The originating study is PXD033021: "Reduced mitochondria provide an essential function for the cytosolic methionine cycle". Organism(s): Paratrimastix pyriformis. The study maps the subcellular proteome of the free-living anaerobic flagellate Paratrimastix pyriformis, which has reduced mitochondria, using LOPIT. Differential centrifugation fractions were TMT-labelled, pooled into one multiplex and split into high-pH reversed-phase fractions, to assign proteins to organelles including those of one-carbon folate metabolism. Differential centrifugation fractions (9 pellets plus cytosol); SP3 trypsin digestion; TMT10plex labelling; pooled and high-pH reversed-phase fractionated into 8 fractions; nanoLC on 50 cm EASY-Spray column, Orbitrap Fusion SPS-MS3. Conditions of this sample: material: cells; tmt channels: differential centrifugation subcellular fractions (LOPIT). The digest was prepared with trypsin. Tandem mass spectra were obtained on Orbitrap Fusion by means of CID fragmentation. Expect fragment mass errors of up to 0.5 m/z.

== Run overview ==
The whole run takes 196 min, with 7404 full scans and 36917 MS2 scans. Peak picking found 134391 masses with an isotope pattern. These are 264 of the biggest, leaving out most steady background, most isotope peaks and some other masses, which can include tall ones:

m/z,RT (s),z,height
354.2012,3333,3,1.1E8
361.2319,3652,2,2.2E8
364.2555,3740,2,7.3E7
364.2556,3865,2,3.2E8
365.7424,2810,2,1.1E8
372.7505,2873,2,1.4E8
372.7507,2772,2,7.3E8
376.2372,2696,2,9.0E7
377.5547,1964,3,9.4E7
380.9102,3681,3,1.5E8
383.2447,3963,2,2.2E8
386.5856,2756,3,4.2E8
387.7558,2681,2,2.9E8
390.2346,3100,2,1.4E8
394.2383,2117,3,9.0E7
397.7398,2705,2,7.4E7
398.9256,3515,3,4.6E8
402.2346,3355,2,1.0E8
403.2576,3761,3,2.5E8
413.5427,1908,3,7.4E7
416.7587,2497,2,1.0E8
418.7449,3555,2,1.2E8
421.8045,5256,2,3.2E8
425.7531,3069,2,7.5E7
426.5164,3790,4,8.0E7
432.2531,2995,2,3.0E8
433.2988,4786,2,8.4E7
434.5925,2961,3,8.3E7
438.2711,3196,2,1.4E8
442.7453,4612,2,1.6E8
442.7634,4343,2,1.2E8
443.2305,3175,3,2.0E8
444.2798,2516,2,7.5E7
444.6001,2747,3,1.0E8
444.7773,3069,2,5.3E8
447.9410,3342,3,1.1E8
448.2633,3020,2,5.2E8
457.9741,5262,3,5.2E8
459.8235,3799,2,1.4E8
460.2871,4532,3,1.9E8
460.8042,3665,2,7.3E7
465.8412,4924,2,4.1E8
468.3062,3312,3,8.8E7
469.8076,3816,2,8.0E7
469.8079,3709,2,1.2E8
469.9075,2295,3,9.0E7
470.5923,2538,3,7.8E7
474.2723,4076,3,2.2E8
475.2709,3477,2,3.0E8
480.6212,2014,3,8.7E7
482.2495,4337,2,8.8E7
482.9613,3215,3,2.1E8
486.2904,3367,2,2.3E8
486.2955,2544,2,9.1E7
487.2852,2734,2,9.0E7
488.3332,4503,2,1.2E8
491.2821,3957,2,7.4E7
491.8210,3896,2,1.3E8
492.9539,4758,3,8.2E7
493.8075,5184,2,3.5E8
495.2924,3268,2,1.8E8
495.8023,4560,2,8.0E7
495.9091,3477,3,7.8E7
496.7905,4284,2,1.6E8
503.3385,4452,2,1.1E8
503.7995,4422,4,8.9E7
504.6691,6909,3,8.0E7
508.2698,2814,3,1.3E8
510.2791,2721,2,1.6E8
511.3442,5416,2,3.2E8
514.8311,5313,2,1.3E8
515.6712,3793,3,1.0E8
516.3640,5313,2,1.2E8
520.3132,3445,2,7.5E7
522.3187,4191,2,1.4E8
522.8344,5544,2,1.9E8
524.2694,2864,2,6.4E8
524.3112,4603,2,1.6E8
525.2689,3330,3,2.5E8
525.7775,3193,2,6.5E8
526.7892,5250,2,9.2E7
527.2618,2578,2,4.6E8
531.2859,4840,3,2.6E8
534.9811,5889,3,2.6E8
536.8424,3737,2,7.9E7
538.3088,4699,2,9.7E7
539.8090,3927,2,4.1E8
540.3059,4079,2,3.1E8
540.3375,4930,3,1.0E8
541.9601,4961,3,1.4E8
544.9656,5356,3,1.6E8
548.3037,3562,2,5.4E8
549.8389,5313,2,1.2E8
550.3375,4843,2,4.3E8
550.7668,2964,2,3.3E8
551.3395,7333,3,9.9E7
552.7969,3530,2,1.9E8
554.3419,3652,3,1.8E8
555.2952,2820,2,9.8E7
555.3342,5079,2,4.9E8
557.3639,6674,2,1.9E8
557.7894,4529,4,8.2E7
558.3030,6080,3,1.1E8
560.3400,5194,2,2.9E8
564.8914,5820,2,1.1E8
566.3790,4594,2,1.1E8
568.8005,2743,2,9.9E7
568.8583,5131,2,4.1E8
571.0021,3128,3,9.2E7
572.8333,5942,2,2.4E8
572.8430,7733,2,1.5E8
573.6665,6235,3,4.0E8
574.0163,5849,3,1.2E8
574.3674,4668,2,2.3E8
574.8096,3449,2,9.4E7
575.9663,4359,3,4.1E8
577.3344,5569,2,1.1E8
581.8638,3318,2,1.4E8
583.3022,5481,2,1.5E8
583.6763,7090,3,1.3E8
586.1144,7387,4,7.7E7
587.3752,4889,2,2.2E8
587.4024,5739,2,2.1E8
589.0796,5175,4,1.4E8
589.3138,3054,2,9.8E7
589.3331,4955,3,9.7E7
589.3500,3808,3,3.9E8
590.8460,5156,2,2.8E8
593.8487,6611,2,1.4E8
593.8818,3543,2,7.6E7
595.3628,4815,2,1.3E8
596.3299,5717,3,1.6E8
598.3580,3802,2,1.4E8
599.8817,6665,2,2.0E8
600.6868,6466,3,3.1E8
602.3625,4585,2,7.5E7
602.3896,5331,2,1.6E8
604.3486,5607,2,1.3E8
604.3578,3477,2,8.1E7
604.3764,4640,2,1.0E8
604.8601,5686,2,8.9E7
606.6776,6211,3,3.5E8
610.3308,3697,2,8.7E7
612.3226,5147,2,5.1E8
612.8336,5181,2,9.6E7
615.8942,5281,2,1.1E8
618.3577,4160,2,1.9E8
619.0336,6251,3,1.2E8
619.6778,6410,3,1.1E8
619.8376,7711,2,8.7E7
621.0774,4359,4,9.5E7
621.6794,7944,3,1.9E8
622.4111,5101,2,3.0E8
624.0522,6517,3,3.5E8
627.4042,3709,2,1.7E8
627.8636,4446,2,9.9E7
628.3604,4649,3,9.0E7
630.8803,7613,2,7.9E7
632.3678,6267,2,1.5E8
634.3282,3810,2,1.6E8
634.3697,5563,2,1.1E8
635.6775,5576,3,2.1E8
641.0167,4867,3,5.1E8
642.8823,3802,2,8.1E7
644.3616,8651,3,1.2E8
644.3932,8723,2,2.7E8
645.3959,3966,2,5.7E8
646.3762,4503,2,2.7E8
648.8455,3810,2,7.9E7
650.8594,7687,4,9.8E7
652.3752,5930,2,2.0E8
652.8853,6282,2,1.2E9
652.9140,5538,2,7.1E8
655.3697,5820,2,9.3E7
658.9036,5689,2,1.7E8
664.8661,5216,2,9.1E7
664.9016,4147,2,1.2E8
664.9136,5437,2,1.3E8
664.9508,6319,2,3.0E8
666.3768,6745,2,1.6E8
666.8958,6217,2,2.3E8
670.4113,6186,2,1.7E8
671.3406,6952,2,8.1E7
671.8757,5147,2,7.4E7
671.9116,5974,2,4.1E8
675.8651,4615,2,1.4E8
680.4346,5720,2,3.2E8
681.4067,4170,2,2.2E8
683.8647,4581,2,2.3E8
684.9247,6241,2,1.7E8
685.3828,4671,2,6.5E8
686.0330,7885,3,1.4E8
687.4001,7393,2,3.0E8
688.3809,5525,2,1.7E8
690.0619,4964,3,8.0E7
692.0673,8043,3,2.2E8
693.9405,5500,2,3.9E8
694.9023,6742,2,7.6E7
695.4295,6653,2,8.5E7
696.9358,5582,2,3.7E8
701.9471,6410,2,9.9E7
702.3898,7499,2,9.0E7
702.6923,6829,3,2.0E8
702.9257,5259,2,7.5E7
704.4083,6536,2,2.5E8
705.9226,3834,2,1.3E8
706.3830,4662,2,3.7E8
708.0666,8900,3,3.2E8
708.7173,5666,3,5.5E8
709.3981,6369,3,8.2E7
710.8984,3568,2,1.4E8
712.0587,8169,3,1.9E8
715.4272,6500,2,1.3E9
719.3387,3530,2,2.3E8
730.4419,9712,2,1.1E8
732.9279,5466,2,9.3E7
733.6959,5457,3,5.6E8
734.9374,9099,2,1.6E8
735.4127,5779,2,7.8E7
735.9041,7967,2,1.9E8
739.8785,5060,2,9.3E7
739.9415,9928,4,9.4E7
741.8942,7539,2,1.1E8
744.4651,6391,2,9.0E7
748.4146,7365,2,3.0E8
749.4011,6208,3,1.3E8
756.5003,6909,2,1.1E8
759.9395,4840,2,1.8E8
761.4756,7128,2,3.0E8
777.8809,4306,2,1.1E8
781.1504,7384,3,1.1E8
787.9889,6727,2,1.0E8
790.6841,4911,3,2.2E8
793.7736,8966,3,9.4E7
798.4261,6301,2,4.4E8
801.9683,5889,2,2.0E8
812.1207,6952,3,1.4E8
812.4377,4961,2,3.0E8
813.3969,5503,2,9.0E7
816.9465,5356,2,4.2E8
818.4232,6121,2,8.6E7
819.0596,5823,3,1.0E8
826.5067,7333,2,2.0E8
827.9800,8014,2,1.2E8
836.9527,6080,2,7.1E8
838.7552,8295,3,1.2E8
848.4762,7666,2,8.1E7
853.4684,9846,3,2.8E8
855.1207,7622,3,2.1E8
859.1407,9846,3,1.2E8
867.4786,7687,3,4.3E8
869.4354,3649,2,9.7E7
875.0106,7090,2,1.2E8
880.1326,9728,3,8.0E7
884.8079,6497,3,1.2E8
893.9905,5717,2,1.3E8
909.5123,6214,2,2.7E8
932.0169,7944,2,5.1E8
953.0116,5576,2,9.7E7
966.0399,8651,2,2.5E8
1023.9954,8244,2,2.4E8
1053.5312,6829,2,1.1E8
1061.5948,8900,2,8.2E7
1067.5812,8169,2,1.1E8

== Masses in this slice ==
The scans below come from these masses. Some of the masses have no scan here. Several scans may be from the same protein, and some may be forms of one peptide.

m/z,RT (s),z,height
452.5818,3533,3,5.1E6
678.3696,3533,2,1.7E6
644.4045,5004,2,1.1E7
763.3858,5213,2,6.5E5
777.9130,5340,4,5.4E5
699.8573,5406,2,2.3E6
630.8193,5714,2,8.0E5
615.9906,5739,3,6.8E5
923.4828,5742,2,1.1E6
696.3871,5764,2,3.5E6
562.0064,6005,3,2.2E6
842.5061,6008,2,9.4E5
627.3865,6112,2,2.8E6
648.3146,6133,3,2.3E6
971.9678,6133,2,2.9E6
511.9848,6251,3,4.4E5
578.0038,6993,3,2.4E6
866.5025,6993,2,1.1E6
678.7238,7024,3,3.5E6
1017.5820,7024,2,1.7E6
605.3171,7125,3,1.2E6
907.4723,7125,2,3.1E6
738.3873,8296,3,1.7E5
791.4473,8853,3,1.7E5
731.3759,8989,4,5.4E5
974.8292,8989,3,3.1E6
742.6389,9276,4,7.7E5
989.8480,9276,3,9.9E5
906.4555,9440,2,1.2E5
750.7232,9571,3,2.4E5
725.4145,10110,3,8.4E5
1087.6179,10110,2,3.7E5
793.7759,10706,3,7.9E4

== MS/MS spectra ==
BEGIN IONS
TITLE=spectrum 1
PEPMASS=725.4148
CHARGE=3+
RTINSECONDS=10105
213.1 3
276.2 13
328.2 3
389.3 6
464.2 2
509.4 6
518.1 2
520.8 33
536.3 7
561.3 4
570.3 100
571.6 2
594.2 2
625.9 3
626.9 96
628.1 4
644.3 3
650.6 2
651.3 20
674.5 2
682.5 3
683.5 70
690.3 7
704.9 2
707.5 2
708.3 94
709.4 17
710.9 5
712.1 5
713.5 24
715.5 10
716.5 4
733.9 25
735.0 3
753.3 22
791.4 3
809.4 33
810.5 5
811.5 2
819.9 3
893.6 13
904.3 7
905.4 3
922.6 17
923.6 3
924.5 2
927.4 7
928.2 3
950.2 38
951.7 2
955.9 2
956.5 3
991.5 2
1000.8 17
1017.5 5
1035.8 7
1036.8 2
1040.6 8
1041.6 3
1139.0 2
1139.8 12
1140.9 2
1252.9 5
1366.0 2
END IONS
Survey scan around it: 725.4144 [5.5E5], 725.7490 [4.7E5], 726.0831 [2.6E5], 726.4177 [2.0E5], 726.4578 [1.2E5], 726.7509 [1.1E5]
Labelled peaks: 276.2 [y2 +TR]; 389.3 [y3 +L]; 536.3 [y4 +F]; 651.3 [y5 +D]; 708.3 [y6 +G]; 809.4 [y7 +T]; 922.6 [y8 +L]; 1035.8 [y9 +L]; 644.3 [b4]; 715.5 [b5 +A]; 927.4 [b7 +PD]; 1040.6 [b8 +L]; 520.8 [b8^2+]; 1139.8 [b9 +V]; 570.3 [b9^2+]; 1252.9 [b10 +L]; 626.9 [b10^2+]; 1366.0 [b11 +L]; 683.5 [b11^2+]; 733.9 [b12^2+ +T]; 893.6 [b15^2+ +GDF]; 950.2 [b16^2+ +L]; 1000.8 [b17^2+ +T]; 690.3 [y6-18]; 791.4 [y7-18]; 753.3 [b13-18^2+]; 709.4 [y6 M+1]; 716.5 [b5 M+1]; 810.5 [y7 M+1]; 1036.8 [y9 M+1]; 1041.6 [b8 M+1]; 1140.9 [b9 M+1]
Proposed sequence: [TMT6plex]-VVSEAPDLVLLTGDFLTR
Estimated confidence: 0.99

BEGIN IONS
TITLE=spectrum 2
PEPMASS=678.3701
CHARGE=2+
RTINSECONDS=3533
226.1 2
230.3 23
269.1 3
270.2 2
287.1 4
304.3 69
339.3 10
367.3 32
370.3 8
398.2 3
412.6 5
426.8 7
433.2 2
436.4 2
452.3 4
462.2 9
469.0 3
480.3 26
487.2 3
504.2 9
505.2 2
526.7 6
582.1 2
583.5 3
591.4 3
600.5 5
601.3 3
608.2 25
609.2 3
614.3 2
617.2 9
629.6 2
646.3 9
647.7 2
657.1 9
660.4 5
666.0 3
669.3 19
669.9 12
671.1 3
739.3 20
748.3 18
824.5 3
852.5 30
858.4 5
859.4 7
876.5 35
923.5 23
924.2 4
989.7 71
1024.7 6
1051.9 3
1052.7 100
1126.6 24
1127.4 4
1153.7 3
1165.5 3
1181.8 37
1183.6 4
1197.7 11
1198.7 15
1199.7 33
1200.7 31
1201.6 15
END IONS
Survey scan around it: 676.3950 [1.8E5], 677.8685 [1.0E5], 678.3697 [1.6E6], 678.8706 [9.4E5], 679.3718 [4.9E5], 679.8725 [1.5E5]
Labelled peaks: 304.3 [y2 +ER]; 433.2 [y3 +E]; 504.2 [y4 +A]; 617.2 [y5 +L]; 748.3 [y6 +M]; 876.5 [y7 +Q]; 989.7 [y8 +L]; 367.3 [b1 +[TMT6plex]-H]; 480.3 [b2 +L]; 608.2 [b3 +Q]; 739.3 [b4 +M]; 370.3 [b4^2+]; 852.5 [b5 +L]; 923.5 [b6 +A]; 1052.7 [b7 +E]; 1181.8 [b8 +E]; 287.1 [y2-17]; 487.2 [y4-17]; 858.4 [y7-18]; 859.4 [y7-17]; 462.2 [b2-18]; 591.4 [b3-17]; 339.3 [a1]; 452.3 [a2]; 824.5 [a5]; 669.3 [precursor-18^2+]; 505.2 [y4 M+1]; 609.2 [b3 M+1]
Proposed sequence: [TMT6plex]-HLQMLAEER
Estimated confidence: 0.99

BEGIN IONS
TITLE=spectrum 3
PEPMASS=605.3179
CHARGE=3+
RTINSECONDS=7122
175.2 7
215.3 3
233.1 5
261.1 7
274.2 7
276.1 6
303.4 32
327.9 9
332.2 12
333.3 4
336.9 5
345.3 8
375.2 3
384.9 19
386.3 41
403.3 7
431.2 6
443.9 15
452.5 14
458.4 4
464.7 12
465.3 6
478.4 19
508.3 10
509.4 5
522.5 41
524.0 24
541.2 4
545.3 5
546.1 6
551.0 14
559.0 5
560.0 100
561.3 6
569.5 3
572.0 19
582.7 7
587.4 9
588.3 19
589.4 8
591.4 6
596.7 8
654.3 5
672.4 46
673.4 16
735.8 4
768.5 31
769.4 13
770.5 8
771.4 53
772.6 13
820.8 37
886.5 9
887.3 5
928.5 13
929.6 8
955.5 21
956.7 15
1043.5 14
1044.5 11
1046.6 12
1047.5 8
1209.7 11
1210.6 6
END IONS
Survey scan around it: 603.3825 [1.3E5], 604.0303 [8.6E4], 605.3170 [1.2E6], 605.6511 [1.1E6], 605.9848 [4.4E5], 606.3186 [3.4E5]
Labelled peaks: 175.2 [y1 +R]; 274.2 [y2 +V]; 508.3 [y4 +YA]; 303.4 [y5^2+ +P]; 768.5 [y6 +Y]; 384.9 [y6^2+]; 928.5 [y7 +C[Carbamidomethyl]]; 464.7 [y7^2+]; 1043.5 [y8 +D]; 522.5 [y8^2+]; 572.0 [y9^2+ +V]; 458.4 [b2 +[TMT6plex]-DI]; 672.4 [b4 +TL]; 386.3 [b5^2+ +V]; 886.5 [b6 +D]; 443.9 [b6^2+]; 1046.6 [b7 +C[Carbamidomethyl]]; 524.0 [b7^2+]; 1209.7 [b8 +Y]; 820.8 [b12^2+]; 587.4 [y5-18]; 588.3 [y5-17]; 589.4 [y5-17 M+1]; 673.4 [b4 M+1]; 769.4 [y6 M+1]; 887.3 [b6 M+1]; 929.6 [y7 M+1]; 1044.5 [y8 M+1]; 1047.5 [b7 M+1]; 1210.6 [b8 M+1]
Proposed sequence: [TMT6plex]-DITLVDC[Carbamidomethyl]YPYAVR
Estimated confidence: 0.99

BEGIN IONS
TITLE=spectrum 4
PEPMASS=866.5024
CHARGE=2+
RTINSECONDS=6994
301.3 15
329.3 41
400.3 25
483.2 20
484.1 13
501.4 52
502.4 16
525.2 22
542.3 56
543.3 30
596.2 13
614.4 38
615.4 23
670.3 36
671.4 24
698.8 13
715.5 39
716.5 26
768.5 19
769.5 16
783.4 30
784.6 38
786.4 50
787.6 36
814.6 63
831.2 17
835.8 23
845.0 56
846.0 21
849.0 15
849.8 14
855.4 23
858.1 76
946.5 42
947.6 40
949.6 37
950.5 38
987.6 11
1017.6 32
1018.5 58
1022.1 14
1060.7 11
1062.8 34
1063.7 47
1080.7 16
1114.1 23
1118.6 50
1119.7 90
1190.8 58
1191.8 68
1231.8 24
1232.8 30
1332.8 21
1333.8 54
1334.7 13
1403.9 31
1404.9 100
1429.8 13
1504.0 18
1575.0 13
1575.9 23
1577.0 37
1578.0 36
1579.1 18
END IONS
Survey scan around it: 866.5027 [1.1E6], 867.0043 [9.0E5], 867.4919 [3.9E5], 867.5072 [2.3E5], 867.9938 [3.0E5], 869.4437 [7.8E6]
Labelled peaks: 542.3 [y5]; 670.3 [y6 +Q]; 783.4 [y7 +L]; 946.5 [y8 +Y]; 1017.6 [y9 +A]; 1118.6 [y10 +T]; 1231.8 [y11 +L]; 1332.8 [y12 +T]; 1403.9 [y13 +A]; 329.3 [b1 +[TMT6plex]-V]; 400.3 [b2 +A]; 501.4 [b3 +T]; 614.4 [b4 +L]; 715.5 [b5 +T]; 786.4 [b6 +A]; 949.6 [b7 +Y]; 1062.8 [b8 +L]; 1190.8 [b9 +Q]; 525.2 [y5-17]; 483.2 [b3-18]; 768.5 [b6-18]; 301.3 [a1]; 502.4 [b3 M+1]
Proposed sequence: [TMT6plex]-VATLTAYLQPAQAR
Estimated confidence: 0.99

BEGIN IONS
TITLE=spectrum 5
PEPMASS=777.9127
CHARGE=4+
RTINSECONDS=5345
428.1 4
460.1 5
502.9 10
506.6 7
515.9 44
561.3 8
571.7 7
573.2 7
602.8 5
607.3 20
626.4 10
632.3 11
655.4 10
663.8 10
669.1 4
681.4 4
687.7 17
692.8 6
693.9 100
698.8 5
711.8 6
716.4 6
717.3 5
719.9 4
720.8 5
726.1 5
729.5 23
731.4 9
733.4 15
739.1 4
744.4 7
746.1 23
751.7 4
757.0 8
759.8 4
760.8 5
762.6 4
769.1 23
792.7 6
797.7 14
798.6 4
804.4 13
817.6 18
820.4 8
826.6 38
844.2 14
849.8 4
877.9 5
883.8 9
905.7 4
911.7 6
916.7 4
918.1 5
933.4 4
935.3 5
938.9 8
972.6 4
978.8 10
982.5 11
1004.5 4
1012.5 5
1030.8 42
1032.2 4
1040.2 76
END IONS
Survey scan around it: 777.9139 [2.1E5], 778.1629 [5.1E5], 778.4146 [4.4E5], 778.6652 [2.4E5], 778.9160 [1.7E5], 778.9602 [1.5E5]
Labelled peaks: 460.1 [y4]; 561.3 [y5 +T]; 632.3 [y6 +A]; 733.4 [y7 +T]; 804.4 [y8 +A]; 933.4 [y9 +E]; 515.9 [y10^2+ +P]; 729.5 [y15^2+]; 502.9 [b7^2+]; 938.9 [b17^2+]; 626.4 [b17^3+]; 982.5 [b18^2+ +S]; 1040.2 [b19^2+ +D]; 693.9 [b19^3+]; 1012.5 [y10-18]; 817.6 [b14-18^2+]; 826.6 [b14^2+ or b23^3+]; 1030.8 [y10 or b19-18^2+]
Proposed sequence: [TMT6plex]-ALLPQHDPHIAAGTPGASDPEATATTAIR
Estimated confidence: 0.99

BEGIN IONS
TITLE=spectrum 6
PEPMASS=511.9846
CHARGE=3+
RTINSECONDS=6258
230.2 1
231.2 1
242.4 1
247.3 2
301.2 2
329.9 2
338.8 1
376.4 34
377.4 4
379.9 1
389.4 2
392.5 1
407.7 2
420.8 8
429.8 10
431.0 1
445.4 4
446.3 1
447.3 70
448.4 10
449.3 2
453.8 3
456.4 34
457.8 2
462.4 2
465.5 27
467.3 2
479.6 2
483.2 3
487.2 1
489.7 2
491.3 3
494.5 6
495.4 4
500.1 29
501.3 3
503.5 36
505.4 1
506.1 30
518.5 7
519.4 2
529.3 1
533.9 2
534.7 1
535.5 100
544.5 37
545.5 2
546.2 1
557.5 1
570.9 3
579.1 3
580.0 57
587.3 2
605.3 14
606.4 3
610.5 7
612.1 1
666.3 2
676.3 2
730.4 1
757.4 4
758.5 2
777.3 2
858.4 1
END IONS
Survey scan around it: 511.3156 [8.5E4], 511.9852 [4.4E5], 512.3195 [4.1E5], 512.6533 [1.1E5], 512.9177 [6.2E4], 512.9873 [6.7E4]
Labelled peaks: 376.4 [y1 +K[TMT6plex]]; 447.3 [y2 +A]; 518.5 [y3 +A]; 605.3 [y4 +S]; 610.5 [b4]; 757.4 [b5 +F]; 429.8 [b6^2+ +T]; 465.5 [b7^2+ +A]; 544.5 [b9^2+ +SA]; 580.0 [b10^2+ +A]; 587.3 [y4-18]; 503.5 [y8-18^2+]; 420.8 [b6-18^2+]; 456.4 [b7-18^2+]; 500.1 [b8-18^2+]; 535.5 [b9-18^2+]; 570.9 [b10-18^2+]; 506.1 [precursor-18^3+]; 377.4 [y1 M+1]; 448.4 [y2 M+1]; 519.4 [y3 M+1]; 606.4 [y4 M+1]; 758.5 [b5 M+1]
Proposed sequence: [TMT6plex]-APLVFTASAAK[TMT6plex]
Estimated confidence: 0.99

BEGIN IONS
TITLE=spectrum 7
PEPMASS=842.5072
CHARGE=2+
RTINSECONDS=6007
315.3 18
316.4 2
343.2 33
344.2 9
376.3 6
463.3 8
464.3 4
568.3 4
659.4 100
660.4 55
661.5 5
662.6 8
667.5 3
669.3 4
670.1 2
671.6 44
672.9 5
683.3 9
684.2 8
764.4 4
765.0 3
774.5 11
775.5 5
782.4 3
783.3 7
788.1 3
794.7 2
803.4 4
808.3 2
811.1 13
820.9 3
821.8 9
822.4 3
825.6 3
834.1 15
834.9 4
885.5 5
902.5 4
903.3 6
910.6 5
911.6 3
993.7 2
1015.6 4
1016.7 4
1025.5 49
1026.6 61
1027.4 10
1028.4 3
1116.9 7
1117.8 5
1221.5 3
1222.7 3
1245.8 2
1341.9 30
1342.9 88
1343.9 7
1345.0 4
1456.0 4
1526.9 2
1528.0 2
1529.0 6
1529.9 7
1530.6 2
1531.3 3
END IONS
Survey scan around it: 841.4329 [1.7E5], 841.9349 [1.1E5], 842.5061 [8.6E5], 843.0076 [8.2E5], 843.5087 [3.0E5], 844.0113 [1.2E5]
Labelled peaks: 376.3 [y1 +K[TMT6plex]]; 463.3 [y2 +S]; 659.4 [y4 +PV]; 774.5 [y5 +D]; 902.5 [y6 +Q]; 1015.6 [y7 +L]; 1341.9 [y10 +PQT]; 671.6 [y10^2+]; 343.2 [b1 +[TMT6plex]-I]; 568.3 [b3 +PQ]; 669.3 [b4 +T]; 782.4 [b5 +L]; 910.6 [b6 +Q]; 1025.5 [b7 +D]; 1221.5 [b9 +PV]; 885.5 [y6-17]; 315.3 [a1]; 660.4 [y4 M+1]; 775.5 [y5 M+1]; 911.6 [b6 M+1]; 1222.7 [b9 M+1]
Proposed sequence: [TMT6plex]-IPQTLQDPVSK[TMT6plex]
Estimated confidence: 0.99

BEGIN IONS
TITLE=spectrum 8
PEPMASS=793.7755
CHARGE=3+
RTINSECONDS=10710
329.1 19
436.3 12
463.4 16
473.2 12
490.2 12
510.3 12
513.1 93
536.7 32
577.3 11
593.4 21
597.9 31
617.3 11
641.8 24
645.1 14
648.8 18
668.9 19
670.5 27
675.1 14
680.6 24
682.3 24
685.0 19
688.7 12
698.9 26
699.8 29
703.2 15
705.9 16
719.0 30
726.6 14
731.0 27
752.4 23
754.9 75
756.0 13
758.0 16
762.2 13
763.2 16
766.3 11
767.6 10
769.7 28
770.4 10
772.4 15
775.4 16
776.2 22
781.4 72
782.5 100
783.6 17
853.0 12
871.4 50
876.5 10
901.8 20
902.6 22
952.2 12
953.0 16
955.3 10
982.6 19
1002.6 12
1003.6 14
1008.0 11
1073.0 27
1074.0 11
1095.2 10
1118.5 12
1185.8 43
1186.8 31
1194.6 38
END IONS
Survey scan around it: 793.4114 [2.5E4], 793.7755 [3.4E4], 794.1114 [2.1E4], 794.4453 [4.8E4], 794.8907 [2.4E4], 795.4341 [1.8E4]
Labelled peaks: 329.1 [y3 +PGR]; 513.1 [y5 +PS]; 871.4 [y9]; 436.3 [y9^2+]; 1194.6 [y12 +PLL]; 597.9 [y12^2+]; 719.0 [y14^2+ +EL]; 775.4 [y15^2+ +L]; 1185.8 [b8]; 754.9 [b11^2+ +PLL]; 876.5 [b14^2+ +ADG]; 781.4 [b12-18^2+]; 982.6 [y19^2+ or b16^2+]; 1186.8 [b8 M+1]
Proposed sequence: [TMT6plex]-WVTLTLELPLLADGDPSPGR
Estimated confidence: 0.90

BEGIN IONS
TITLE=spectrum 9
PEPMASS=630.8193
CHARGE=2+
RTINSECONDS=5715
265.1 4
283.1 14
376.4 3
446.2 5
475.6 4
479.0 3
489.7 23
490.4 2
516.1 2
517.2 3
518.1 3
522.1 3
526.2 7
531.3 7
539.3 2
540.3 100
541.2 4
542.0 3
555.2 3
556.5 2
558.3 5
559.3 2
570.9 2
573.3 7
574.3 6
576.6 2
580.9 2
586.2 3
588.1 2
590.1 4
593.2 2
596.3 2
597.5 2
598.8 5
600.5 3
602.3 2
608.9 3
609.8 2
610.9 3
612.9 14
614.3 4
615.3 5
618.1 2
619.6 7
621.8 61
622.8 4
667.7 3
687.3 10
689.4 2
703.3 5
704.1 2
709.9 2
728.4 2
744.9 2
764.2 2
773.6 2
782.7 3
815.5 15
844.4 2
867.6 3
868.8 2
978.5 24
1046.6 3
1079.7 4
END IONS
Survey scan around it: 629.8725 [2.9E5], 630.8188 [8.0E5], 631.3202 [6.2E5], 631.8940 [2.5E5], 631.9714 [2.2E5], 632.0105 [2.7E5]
Labelled peaks: 283.1 [y2 +TY]; 446.2 [y3 +Y]; 703.3 [y5 +EQ]; 558.3 [b3 +[TMT6plex]-NTL]; 687.3 [b4 +E]; 815.5 [b5 +Q]; 978.5 [b6 +Y]; 1079.7 [b7 +T]; 265.1 [y2-18]; 540.3 [b3-18]; 621.8 [precursor-18^2+]; 541.2 [b3-18 M+1]; 559.3 [b3 M+1]; 704.1 [y5 M+1]
Proposed sequence: [TMT6plex]-NTLEQYTY
Estimated confidence: 0.98

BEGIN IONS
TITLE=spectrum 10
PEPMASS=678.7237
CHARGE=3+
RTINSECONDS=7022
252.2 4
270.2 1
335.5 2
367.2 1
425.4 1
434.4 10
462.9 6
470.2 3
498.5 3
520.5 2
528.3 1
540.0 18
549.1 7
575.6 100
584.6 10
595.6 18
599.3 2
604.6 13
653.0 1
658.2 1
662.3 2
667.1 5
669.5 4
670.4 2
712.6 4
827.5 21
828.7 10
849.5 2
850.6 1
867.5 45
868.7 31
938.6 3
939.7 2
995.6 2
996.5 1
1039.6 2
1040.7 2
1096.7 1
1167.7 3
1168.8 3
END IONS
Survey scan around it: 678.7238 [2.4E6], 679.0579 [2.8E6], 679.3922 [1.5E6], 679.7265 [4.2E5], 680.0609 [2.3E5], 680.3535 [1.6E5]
Labelled peaks: 669.5 [y7]; 335.5 [y7^2+]; 867.5 [y9 +PT]; 434.4 [y9^2+]; 938.6 [y10 +A]; 470.2 [y10^2+]; 1039.6 [y11 +T]; 520.5 [y11^2+]; 604.6 [y13^2+ +PA]; 712.6 [b5]; 827.5 [b6 +D]; 462.9 [b7^2+ +P]; 498.5 [b8^2+ +A]; 1096.7 [b9 +T]; 549.1 [b9^2+]; 1167.7 [b10 +A]; 584.6 [b10^2+]; 595.6 [y13-18^2+]; 540.0 [b9-18^2+]; 575.6 [b10-18^2+]; 670.4 [y7 M+1]; 828.7 [b6 M+1]; 868.7 [y9 M+1]; 939.7 [y10 M+1]; 1168.8 [b10 M+1]
Proposed sequence: [TMT6plex]-GLQALDPATAPTPAALAAR
Estimated confidence: 0.90

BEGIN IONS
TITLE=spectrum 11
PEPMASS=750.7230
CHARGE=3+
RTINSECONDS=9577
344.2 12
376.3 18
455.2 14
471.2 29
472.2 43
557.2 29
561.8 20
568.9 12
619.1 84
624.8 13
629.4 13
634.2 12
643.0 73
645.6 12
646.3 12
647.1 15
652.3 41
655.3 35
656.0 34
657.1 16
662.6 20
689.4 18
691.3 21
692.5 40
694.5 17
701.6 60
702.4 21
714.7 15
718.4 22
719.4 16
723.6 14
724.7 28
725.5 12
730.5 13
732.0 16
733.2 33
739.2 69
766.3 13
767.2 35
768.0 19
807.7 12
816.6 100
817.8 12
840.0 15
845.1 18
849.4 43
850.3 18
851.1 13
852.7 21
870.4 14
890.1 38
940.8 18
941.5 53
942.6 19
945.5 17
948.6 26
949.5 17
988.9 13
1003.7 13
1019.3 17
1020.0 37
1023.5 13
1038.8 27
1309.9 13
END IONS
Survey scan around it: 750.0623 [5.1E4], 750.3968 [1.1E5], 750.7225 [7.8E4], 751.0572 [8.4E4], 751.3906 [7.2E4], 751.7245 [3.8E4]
Labelled peaks: 344.2 [y3 +MGH]; 472.2 [y4 +Q]; 619.1 [y5 +F]; 718.4 [y6 +V]; 849.4 [y7 +M]; 948.6 [y8 +V]; 655.3 [y11^2+ +PTY]; 557.2 [b3 +[TMT6plex]-LTL]; 725.5 [b5 +PA]; 941.5 [b7 +DT]; 652.3 [b10^2+ +PTY]; 701.6 [b11^2+ +V]; 767.2 [b12^2+ +M]; 816.6 [b13^2+ +V]; 890.1 [b14^2+ +F]; 1020.0 [b16^2+ +QM]; 455.2 [y4-17]; 643.0 [b10-18^2+]; 692.5 [b11-18^2+]; 807.7 [b13-18^2+]; 850.3 [y7 M+1]; 942.6 [b7 M+1]; 949.5 [y8 M+1]
Proposed sequence: [TMT6plex]-LTLPADTPTYVMVFQMGH
Estimated confidence: 0.99

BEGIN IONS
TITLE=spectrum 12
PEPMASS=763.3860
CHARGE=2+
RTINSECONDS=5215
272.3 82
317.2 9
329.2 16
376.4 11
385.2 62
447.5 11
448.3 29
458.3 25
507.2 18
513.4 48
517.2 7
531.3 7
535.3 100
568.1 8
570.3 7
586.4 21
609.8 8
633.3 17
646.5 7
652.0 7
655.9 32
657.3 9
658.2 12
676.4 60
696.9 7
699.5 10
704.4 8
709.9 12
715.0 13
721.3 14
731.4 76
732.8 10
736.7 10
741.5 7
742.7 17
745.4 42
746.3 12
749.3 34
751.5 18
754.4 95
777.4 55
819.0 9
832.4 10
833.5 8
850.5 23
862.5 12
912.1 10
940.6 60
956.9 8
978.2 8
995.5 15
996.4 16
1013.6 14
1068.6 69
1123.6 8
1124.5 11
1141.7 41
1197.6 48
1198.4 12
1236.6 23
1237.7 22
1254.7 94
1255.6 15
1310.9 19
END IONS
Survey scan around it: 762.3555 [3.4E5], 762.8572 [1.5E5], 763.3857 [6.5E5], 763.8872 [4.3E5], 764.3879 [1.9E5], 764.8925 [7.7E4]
Labelled peaks: 272.3 [y2 +PR]; 385.2 [y3 +I]; 513.4 [y4 +Q]; 676.4 [y5 +Y]; 777.4 [y6 +T]; 940.6 [y7 +Y]; 1068.6 [y8 +Q]; 535.3 [y8^2+]; 1197.6 [y9 +E]; 1310.9 [y10 +L]; 655.9 [y10^2+]; 329.2 [b3 +NTL]; 458.3 [b4 +E]; 586.4 [b5 +Q]; 850.5 [b7 +YT]; 1013.6 [b8 +Y]; 1141.7 [b9 +Q]; 1254.7 [b10 +I]; 731.4 [b6-18]; 832.4 [b7-18]; 995.5 [b8-18]; 996.4 [b8-17]; 1123.6 [b9-18]; 1124.5 [b9-17]; 1236.6 [b10-18]; 754.4 [precursor-18^2+]; 1255.6 [b10 M+1]
Proposed sequence: NTLEQYTYQIPR
Estimated confidence: 0.99

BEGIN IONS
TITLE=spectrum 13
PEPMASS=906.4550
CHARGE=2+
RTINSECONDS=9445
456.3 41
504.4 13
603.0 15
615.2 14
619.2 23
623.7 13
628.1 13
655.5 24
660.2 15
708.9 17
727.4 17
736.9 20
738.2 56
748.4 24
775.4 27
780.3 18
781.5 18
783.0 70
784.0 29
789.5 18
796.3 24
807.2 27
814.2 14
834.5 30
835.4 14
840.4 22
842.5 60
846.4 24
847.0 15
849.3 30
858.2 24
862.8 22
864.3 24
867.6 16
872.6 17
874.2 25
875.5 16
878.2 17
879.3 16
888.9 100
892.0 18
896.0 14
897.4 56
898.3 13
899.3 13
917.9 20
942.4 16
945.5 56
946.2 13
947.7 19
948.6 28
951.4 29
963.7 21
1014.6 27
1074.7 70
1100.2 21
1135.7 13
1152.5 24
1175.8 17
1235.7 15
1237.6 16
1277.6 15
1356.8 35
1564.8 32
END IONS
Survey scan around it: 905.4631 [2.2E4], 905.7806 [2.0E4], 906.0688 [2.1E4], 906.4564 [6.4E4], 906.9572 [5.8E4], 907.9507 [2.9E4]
Labelled peaks: 738.2 [y7]; 1152.5 [y11]; 1356.8 [y13 +GF]; 456.3 [b2 +[TMT6plex]-LI]; 660.2 [b4 +GF]; 775.4 [b5 +D]; 945.5 [b7 +GL]; 1074.7 [b8 +E]; 1564.8 [b13]; 897.4 [precursor-18^2+]
Proposed sequence: [TMT6plex]-LIGFDGLEGGDNFQT
Estimated confidence: 0.80
Competing matches: none of these - 0.20

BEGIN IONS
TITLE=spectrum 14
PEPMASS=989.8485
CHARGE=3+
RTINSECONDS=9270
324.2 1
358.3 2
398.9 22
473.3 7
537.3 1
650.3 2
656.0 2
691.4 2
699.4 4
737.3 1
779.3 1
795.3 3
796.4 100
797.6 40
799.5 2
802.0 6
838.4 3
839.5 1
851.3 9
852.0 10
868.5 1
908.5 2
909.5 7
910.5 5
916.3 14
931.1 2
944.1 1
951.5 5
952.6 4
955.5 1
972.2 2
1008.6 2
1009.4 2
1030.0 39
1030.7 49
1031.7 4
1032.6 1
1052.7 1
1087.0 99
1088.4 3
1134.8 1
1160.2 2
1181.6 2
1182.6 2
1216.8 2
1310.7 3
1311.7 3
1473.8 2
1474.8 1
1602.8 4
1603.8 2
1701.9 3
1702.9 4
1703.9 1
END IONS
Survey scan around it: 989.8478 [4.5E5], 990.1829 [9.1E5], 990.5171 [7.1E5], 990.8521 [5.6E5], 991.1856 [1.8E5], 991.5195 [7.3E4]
Labelled peaks: 473.3 [y2 +PK[TMT6plex]]; 699.4 [y4 +PE]; 796.4 [y5 +P]; 398.9 [y5^2+]; 909.5 [y6 +I]; 1008.6 [y7 +V]; 691.4 [b4]; 838.4 [b5 +F]; 951.5 [b6 +I]; 1181.6 [b8 +TE]; 1310.7 [b9 +E]; 1473.8 [b10 +Y]; 1602.8 [b11 +E]; 802.0 [b11^2+]; 1701.9 [b12 +V]; 851.3 [b12^2+]; 916.3 [b13^2+ +E]; 1030.0 [b15^2+ +EV]; 1087.0 [b16^2+ +I]; 358.3 [y1-18]; 797.6 [y5 M+1]; 839.5 [b5 M+1]; 910.5 [y6 M+1]; 1311.7 [b9 M+1]; 1474.8 [b10 M+1]; 1603.8 [b11 M+1]
Proposed sequence: [TMT6plex]-FQDAFITEEYEVEEVIPPEPK[TMT6plex]
Estimated confidence: 0.99

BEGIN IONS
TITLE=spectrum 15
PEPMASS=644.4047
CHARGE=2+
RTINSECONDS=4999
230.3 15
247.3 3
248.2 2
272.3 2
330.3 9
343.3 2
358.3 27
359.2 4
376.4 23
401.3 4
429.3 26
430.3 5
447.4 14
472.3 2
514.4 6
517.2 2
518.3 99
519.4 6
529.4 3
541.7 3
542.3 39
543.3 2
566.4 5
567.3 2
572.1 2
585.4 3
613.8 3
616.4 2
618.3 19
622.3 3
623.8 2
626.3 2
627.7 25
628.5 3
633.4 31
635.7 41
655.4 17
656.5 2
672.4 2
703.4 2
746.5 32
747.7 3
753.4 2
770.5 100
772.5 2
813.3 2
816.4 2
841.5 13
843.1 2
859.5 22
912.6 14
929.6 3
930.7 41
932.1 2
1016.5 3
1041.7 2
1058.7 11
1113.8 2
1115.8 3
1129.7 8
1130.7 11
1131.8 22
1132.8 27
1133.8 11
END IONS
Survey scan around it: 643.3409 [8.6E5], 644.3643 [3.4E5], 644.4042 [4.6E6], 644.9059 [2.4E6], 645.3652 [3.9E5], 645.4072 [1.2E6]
Labelled peaks: 376.4 [y1 +K[TMT6plex]]; 447.4 [y2 +A]; 518.3 [y3 +A]; 633.4 [y4 +D]; 746.5 [y5 +L]; 859.5 [y6 +L]; 930.7 [y7 +A]; 358.3 [b1 +[TMT6plex]-Q]; 429.3 [b2 +A]; 542.3 [b3 +L]; 655.4 [b4 +L]; 770.5 [b5 +D]; 841.5 [b6 +A]; 912.6 [b7 +A]; 753.4 [b5-17]; 330.3 [a1]; 401.3 [a2]; 514.4 [a3]; 635.7 [precursor-18^2+]; 519.4 [y3 M+1]; 543.3 [b3 M+1]; 656.5 [b4 M+1]
Proposed sequence: [TMT6plex]-QALLDAAK[TMT6plex]
Estimated confidence: 0.99

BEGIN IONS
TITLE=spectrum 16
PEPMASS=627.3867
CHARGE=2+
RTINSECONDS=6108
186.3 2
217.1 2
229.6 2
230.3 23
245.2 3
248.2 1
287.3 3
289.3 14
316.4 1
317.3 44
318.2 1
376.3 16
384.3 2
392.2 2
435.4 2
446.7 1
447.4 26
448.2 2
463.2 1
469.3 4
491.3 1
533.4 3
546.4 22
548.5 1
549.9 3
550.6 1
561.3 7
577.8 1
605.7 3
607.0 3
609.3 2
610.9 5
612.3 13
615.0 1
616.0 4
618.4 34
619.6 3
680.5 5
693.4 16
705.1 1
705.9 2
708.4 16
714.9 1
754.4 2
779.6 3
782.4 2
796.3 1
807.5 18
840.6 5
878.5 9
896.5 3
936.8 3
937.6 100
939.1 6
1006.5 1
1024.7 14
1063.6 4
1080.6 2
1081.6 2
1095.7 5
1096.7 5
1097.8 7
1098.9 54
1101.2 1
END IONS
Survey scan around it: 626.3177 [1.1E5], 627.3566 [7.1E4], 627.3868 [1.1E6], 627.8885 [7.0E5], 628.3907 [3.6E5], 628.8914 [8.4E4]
Labelled peaks: 376.3 [y1 +K[TMT6plex]]; 447.4 [y2 +A]; 546.4 [y3 +V]; 693.4 [y4 +F]; 840.6 [y5 +F]; 937.6 [y6 +P]; 469.3 [y6^2+]; 317.3 [b1 +[TMT6plex]-S]; 561.3 [b3 +PF]; 708.4 [b4 +F]; 807.5 [b5 +V]; 878.5 [b6 +A]; 289.3 [a1]; 533.4 [a3]; 680.5 [a4]; 618.4 [precursor-18^2+]; 448.2 [y2 M+1]
Proposed sequence: [TMT6plex]-SPFFVAK[TMT6plex]
Estimated confidence: 0.99

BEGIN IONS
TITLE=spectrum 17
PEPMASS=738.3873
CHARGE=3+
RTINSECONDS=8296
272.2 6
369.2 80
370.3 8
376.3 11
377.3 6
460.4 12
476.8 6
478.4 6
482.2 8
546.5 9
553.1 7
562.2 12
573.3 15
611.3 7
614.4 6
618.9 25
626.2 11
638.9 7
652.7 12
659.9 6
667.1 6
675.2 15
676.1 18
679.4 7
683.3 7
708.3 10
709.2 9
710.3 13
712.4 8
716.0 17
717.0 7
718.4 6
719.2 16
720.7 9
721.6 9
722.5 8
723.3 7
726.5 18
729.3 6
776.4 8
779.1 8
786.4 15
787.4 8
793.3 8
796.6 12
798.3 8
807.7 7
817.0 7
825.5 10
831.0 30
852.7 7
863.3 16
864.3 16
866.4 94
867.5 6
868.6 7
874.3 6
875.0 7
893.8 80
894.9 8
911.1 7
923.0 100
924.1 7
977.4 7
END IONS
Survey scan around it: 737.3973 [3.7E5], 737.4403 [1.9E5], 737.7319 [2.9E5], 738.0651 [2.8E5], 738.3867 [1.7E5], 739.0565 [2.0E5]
Labelled peaks: 272.2 [y2 +PR]; 369.2 [y3 +P]; 482.2 [y4 +I]; 796.6 [y7 +GWA]; 460.4 [b2 +[TMT6plex]-TE]; 831.0 [b13^2+]; 866.4 [b14^2+ +A]; 923.0 [b15^2+ +I]
Proposed sequence: [TMT6plex]-TEPPLGSDDYLGWAIPPR
Estimated confidence: 0.90

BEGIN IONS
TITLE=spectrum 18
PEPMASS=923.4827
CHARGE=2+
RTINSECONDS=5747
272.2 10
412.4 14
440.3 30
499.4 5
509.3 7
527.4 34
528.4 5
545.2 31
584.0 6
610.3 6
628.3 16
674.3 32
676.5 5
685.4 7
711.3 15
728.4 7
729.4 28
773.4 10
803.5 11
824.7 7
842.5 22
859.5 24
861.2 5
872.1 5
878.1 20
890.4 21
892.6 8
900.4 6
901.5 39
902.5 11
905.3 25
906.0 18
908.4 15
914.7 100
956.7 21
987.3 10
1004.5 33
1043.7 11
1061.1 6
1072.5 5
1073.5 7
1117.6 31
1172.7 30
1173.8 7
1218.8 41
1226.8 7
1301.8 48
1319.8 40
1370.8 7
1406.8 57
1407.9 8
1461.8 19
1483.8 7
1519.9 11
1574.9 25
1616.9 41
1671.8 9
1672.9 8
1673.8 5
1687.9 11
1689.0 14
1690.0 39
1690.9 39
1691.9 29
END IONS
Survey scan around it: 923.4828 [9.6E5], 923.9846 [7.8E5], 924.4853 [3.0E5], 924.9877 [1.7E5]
Labelled peaks: 272.2 [y2 +PR]; 545.2 [y4 +C[Carbamidomethyl]I]; 674.3 [y5 +E]; 803.5 [y6 +E]; 890.4 [y7 +S]; 1004.5 [y8 +N]; 1117.6 [y9 +L]; 1218.8 [y10 +T]; 1319.8 [y11 +T]; 1406.8 [y12 +S]; 1519.9 [y13 +L]; 440.3 [b2 +[TMT6plex]-PL]; 527.4 [b3 +S]; 628.3 [b4 +T]; 729.4 [b5 +T]; 842.5 [b6 +L]; 956.7 [b7 +N]; 1043.7 [b8 +S]; 1172.7 [b9 +E]; 1301.8 [b10 +E]; 1461.8 [b11 +C[Carbamidomethyl]]; 1574.9 [b12 +I]; 1671.8 [b13 +P]; 987.3 [y8-17]; 509.3 [b3-18]; 610.3 [b4-18]; 711.3 [b5-18]; 824.7 [b6-18]; 412.4 [a2]; 499.4 [a3]; 914.7 [precursor-18^2+]; 1173.8 [b9 M+1]; 1407.9 [y12 M+1]; 1672.9 [b13 M+1]
Proposed sequence: [TMT6plex]-PLSTTLNSEEC[Carbamidomethyl]IPR
Estimated confidence: 0.99

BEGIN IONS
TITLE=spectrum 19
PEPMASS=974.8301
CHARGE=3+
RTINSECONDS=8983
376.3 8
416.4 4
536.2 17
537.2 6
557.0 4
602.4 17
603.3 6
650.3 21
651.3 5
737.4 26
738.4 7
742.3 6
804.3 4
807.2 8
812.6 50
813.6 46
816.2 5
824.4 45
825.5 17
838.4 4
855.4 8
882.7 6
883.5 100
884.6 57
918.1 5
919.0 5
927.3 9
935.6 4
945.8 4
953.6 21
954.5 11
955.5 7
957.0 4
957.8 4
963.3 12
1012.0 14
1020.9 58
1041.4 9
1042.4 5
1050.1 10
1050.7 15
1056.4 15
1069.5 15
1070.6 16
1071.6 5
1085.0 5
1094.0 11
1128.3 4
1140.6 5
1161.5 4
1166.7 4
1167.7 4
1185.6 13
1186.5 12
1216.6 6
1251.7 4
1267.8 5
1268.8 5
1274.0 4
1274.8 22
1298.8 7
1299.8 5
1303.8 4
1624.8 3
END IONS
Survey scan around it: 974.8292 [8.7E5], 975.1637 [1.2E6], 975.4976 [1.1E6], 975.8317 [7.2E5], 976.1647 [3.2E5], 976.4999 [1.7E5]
Labelled peaks: 376.3 [y1 +K[TMT6plex]]; 536.2 [y2 +C[Carbamidomethyl]]; 650.3 [y3 +N]; 737.4 [y4 +S]; 824.4 [y5 +S]; 1070.6 [y7 +VF]; 1185.6 [y8 +D]; 1298.8 [y9 +L]; 742.3 [y11^2+ +NA]; 1020.9 [y17^2+]; 1056.4 [y18^2+ +A]; 416.4 [b2 +[TMT6plex]-VS]; 602.4 [b3 +W]; 883.5 [b6 +PLA]; 1166.7 [b9 +PGE]; 1624.8 [b14]; 927.3 [b16^2+ +LD]; 1050.1 [b18^2+ +VF]; 1094.0 [b19^2+ +S]; 918.1 [b16-18^2+]; 812.6 [b5 or b14^2+]; 537.2 [y2 M+1]; 603.3 [b3 M+1]; 651.3 [y3 M+1]; 738.4 [y4 M+1]; 825.5 [y5 M+1]; 884.6 [b6 M+1]; 1071.6 [y7 M+1]; 1186.5 [y8 M+1]; 1299.8 [y9 M+1]
Proposed sequence: [TMT6plex]-VSWPLAPGETGDNALDVFSSNC[Carbamidomethyl]K[TMT6plex]
Estimated confidence: 0.99

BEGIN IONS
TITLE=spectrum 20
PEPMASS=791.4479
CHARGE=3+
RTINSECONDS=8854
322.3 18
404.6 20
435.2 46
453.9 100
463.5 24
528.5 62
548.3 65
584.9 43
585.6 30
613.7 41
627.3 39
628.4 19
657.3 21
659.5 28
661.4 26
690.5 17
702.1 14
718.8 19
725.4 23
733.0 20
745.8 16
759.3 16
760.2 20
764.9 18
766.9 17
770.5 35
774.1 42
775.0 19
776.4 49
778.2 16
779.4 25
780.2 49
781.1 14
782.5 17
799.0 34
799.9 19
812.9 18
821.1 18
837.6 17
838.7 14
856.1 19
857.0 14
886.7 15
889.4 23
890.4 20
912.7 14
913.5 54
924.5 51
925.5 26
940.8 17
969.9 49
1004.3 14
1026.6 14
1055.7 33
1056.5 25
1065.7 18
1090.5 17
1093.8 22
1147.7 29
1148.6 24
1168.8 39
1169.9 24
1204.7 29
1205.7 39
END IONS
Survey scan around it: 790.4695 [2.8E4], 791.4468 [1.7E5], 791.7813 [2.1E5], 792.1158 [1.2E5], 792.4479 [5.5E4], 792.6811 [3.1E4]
Labelled peaks: 322.3 [y2 +M[Oxidation]R]; 435.2 [y3 +L]; 548.3 [y4 +L]; 661.4 [y5 +L]; 776.4 [y6 +D]; 889.4 [y7 +I]; 1090.5 [y9 +SN]; 1147.7 [y10 +G]; 1204.7 [y11 +G]; 659.5 [y12^2+ +I]; 774.1 [y14^2+ +VM]; 627.3 [b4]; 924.5 [b7 +PTV]; 1055.7 [b8 +M]; 1168.8 [b9 +I]; 613.7 [b10^2+ +G]; 799.0 [b14^2+]; 913.5 [b16^2+ +DL]; 969.9 [b17^2+ +L]; 759.3 [y6-17]; 628.4 [b4 M+1]; 925.5 [b7 M+1]; 1056.5 [b8 M+1]; 1148.6 [y10 M+1]; 1169.9 [b9 M+1]
Proposed sequence: [TMT6plex]-VVAQPTVMIGGSNIDLLLM[Oxidation]R
Estimated confidence: 0.99

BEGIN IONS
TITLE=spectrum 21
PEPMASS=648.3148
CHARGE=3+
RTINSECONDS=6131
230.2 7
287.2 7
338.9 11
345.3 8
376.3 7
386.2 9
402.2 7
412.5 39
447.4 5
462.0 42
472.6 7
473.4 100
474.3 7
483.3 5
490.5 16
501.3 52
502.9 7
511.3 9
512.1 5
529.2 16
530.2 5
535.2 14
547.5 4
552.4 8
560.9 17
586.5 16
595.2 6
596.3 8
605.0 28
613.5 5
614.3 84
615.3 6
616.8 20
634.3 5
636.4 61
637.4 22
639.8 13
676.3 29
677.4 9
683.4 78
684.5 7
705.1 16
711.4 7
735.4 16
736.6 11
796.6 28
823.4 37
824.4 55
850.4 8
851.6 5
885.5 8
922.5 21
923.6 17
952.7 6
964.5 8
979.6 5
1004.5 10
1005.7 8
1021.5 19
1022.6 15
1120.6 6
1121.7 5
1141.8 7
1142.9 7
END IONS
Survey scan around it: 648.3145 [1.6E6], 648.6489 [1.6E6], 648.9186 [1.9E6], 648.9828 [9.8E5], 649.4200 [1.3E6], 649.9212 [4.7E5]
Labelled peaks: 535.2 [y4]; 636.4 [y5 +T]; 735.4 [y6 +V]; 850.4 [y7 +D]; 964.5 [y8 +N]; 1021.5 [y9 +G]; 1120.6 [y10 +V]; 560.9 [y10^2+]; 634.3 [y11^2+ +F]; 287.2 [b1 +[TMT6plex]-G]; 529.2 [b3 +NQ]; 676.3 [b4 +F]; 338.9 [b4^2+]; 823.4 [b5 +F]; 922.5 [b6 +V]; 462.0 [b6^2+]; 979.6 [b7 +G]; 490.5 [b7^2+]; 547.5 [b8^2+ +N]; 605.0 [b9^2+ +D]; 705.1 [b11^2+ +VT]; 402.2 [y3-18]; 501.3 [a3]; 511.3 [y9^2+ or b3-18]; 596.3 [b9-18^2+ or b9-17^2+]; 530.2 [b3 M+1]; 637.4 [y5 M+1]; 677.4 [b4 M+1]; 851.6 [y7 M+1]; 1022.6 [y9 M+1]; 1121.7 [y10 M+1]
Proposed sequence: [TMT6plex]-GNQFFVGNDVTDNMR
Estimated confidence: 0.99

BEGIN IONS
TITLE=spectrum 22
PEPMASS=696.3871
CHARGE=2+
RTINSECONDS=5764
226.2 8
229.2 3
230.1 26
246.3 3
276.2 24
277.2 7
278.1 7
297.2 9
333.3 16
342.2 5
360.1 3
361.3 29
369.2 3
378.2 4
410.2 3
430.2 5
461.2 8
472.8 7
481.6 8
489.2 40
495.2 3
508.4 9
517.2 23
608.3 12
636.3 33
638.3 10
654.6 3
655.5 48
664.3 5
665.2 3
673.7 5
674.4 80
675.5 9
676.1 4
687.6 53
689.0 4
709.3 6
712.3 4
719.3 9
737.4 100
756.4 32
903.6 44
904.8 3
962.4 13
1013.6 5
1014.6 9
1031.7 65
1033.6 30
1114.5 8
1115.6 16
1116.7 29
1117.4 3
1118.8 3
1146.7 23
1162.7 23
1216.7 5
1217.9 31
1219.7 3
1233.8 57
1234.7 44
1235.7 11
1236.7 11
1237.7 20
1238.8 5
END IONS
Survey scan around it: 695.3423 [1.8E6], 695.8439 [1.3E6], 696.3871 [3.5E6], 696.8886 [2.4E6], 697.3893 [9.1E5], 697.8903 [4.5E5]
Labelled peaks: 246.3 [y2 +AR]; 430.2 [y4 +AL]; 655.5 [y6 +PQ]; 756.4 [y7 +T]; 903.6 [y8 +F]; 1031.7 [y9 +Q]; 361.3 [b1 +[TMT6plex]-M]; 489.2 [b2 +Q]; 636.3 [b3 +F]; 737.4 [b4 +T]; 962.4 [b6 +PQ]; 1033.6 [b7 +A]; 1146.7 [b8 +L]; 1217.9 [b9 +A]; 229.2 [y2-17]; 342.2 [y3-17]; 638.3 [y6-17]; 1013.6 [y9-18]; 1014.6 [y9-17]; 719.3 [b4-18]; 333.3 [a1]; 461.2 [a2]; 608.3 [a3]; 709.3 [a4]; 1118.8 [a8]; 687.6 [precursor-18^2+]
Proposed sequence: [TMT6plex]-MQFTPQALAR
Estimated confidence: 0.99

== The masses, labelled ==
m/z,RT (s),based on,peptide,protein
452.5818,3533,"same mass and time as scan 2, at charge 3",[TMT6plex]-HLQMLAEER,97 kDa heat shock protein (A0ABQ8UTH8)
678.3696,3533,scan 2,[TMT6plex]-HLQMLAEER,97 kDa heat shock protein (A0ABQ8UTH8)
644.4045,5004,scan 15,[TMT6plex]-QALLDAAK[TMT6plex],97 kDa heat shock protein (A0ABQ8UTH8)
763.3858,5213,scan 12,NTLEQYTYQIPR,97 kDa heat shock protein (A0ABQ8UTH8)
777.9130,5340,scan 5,[TMT6plex]-ALLPQHDPHIAAGTPGASDPEATATTAIR,ATP-dependent RNA helicase DDX51 (A0ABQ8UEL2)
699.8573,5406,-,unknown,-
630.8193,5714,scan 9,[TMT6plex]-NTLEQYTY,97 kDa heat shock protein (A0ABQ8UTH8)
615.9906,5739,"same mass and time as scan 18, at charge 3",[TMT6plex]-PLSTTLNSEEC[Carbamidomethyl]IPR,97 kDa heat shock protein (A0ABQ8UTH8)
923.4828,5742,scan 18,[TMT6plex]-PLSTTLNSEEC[Carbamidomethyl]IPR,97 kDa heat shock protein (A0ABQ8UTH8)
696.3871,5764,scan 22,[TMT6plex]-MQFTPQALAR,Xenotropic and polytropic retrovirus receptor 1 (A0ABQ8UTS3)
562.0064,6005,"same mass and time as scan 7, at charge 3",[TMT6plex]-IPQTLQDPVSK[TMT6plex],97 kDa heat shock protein (A0ABQ8UTH8)
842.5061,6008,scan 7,[TMT6plex]-IPQTLQDPVSK[TMT6plex],97 kDa heat shock protein (A0ABQ8UTH8)
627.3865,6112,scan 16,[TMT6plex]-SPFFVAK[TMT6plex],ATP binding protein (A0ABQ8UEF1)
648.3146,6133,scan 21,[TMT6plex]-GNQFFVGNDVTDNMR,97 kDa heat shock protein (A0ABQ8UTH8)
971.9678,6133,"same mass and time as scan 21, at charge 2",[TMT6plex]-GNQFFVGNDVTDNMR,97 kDa heat shock protein (A0ABQ8UTH8)
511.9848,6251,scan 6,[TMT6plex]-APLVFTASAAK[TMT6plex],ATP-dependent RNA helicase DDX51 (A0ABQ8UEL2)
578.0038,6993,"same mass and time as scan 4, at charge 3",[TMT6plex]-VATLTAYLQPAQAR,97 kDa heat shock protein (A0ABQ8UTH8)
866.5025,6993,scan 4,[TMT6plex]-VATLTAYLQPAQAR,97 kDa heat shock protein (A0ABQ8UTH8)
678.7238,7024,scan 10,[TMT6plex]-GLQALDPATAPTPAALAAR,Xenotropic and polytropic retrovirus receptor 1 (A0ABQ8UTS3)
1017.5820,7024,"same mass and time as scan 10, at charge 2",[TMT6plex]-GLQALDPATAPTPAALAAR,Xenotropic and polytropic retrovirus receptor 1 (A0ABQ8UTS3)
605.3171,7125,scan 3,[TMT6plex]-DITLVDC[Carbamidomethyl]YPYAVR,97 kDa heat shock protein (A0ABQ8UTH8)
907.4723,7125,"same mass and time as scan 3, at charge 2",[TMT6plex]-DITLVDC[Carbamidomethyl]YPYAVR,97 kDa heat shock protein (A0ABQ8UTH8)
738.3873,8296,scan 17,[TMT6plex]-TEPPLGSDDYLGWAIPPR,ATP-dependent RNA helicase DDX51 (A0ABQ8UEL2)
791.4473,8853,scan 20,[TMT6plex]-VVAQPTVMIGGSNIDLLLM[Oxidation]R,97 kDa heat shock protein (A0ABQ8UTH8)
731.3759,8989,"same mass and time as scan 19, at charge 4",[TMT6plex]-VSWPLAPGETGDNALDVFSSNC[Carbamidomethyl]K[TMT6plex],97 kDa heat shock protein (A0ABQ8UTH8)
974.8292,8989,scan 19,[TMT6plex]-VSWPLAPGETGDNALDVFSSNC[Carbamidomethyl]K[TMT6plex],97 kDa heat shock protein (A0ABQ8UTH8)
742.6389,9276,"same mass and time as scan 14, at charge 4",[TMT6plex]-FQDAFITEEYEVEEVIPPEPK[TMT6plex],97 kDa heat shock protein (A0ABQ8UTH8)
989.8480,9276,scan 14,[TMT6plex]-FQDAFITEEYEVEEVIPPEPK[TMT6plex],97 kDa heat shock protein (A0ABQ8UTH8)
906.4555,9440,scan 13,[TMT6plex]-LIGFDGLEGGDNFQT (uncertain),"ATP binding protein (A0ABQ8UEF1), if the peptide is right"
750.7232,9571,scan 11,[TMT6plex]-LTLPADTPTYVMVFQMGH,97 kDa heat shock protein (A0ABQ8UTH8)
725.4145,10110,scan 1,[TMT6plex]-VVSEAPDLVLLTGDFLTR,Calcineurin-like phosphoesterase domain-containing protein (A0ABQ8UKA7)
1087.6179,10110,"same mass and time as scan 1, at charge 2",[TMT6plex]-VVSEAPDLVLLTGDFLTR,Calcineurin-like phosphoesterase domain-containing protein (A0ABQ8UKA7)
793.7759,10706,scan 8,[TMT6plex]-WVTLTLELPLLADGDPSPGR,Calcineurin-like phosphoesterase domain-containing protein (A0ABQ8UKA7)

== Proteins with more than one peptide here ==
- Scans 1 and 8: 2 peptides of Calcineurin-like phosphoesterase domain-containing protein (PAPYR_4407, A0ABQ8UKA7). These scans cover residues 213-230 and 286-305 of its 444 residues.
- Scans 2, 3, 4, 7, 9, 11, 12, 14, 15, 18, 19, 20 and 21: 13 peptides of 97 kDa heat shock protein (PAPYR_1497, A0ABQ8UTH8). These scans cover residues 53-67, 170-177, 202-219, 236-255, 374-387, 404-450, 513-533, 694-702, 712-723 and 772-785 of its 964 residues.
- Scans 5, 6 and 17: 3 peptides of ATP-dependent RNA helicase DDX51 (PAPYR_6719, A0ABQ8UEL2). These scans cover residues 198-244 and 288-298 of its 633 residues.
- Scans 10 and 22: 2 peptides of Xenotropic and polytropic retrovirus receptor 1 (PAPYR_2052, A0ABQ8UTS3). These scans cover residues 727-736 and 1015-1033 of its 1112 residues.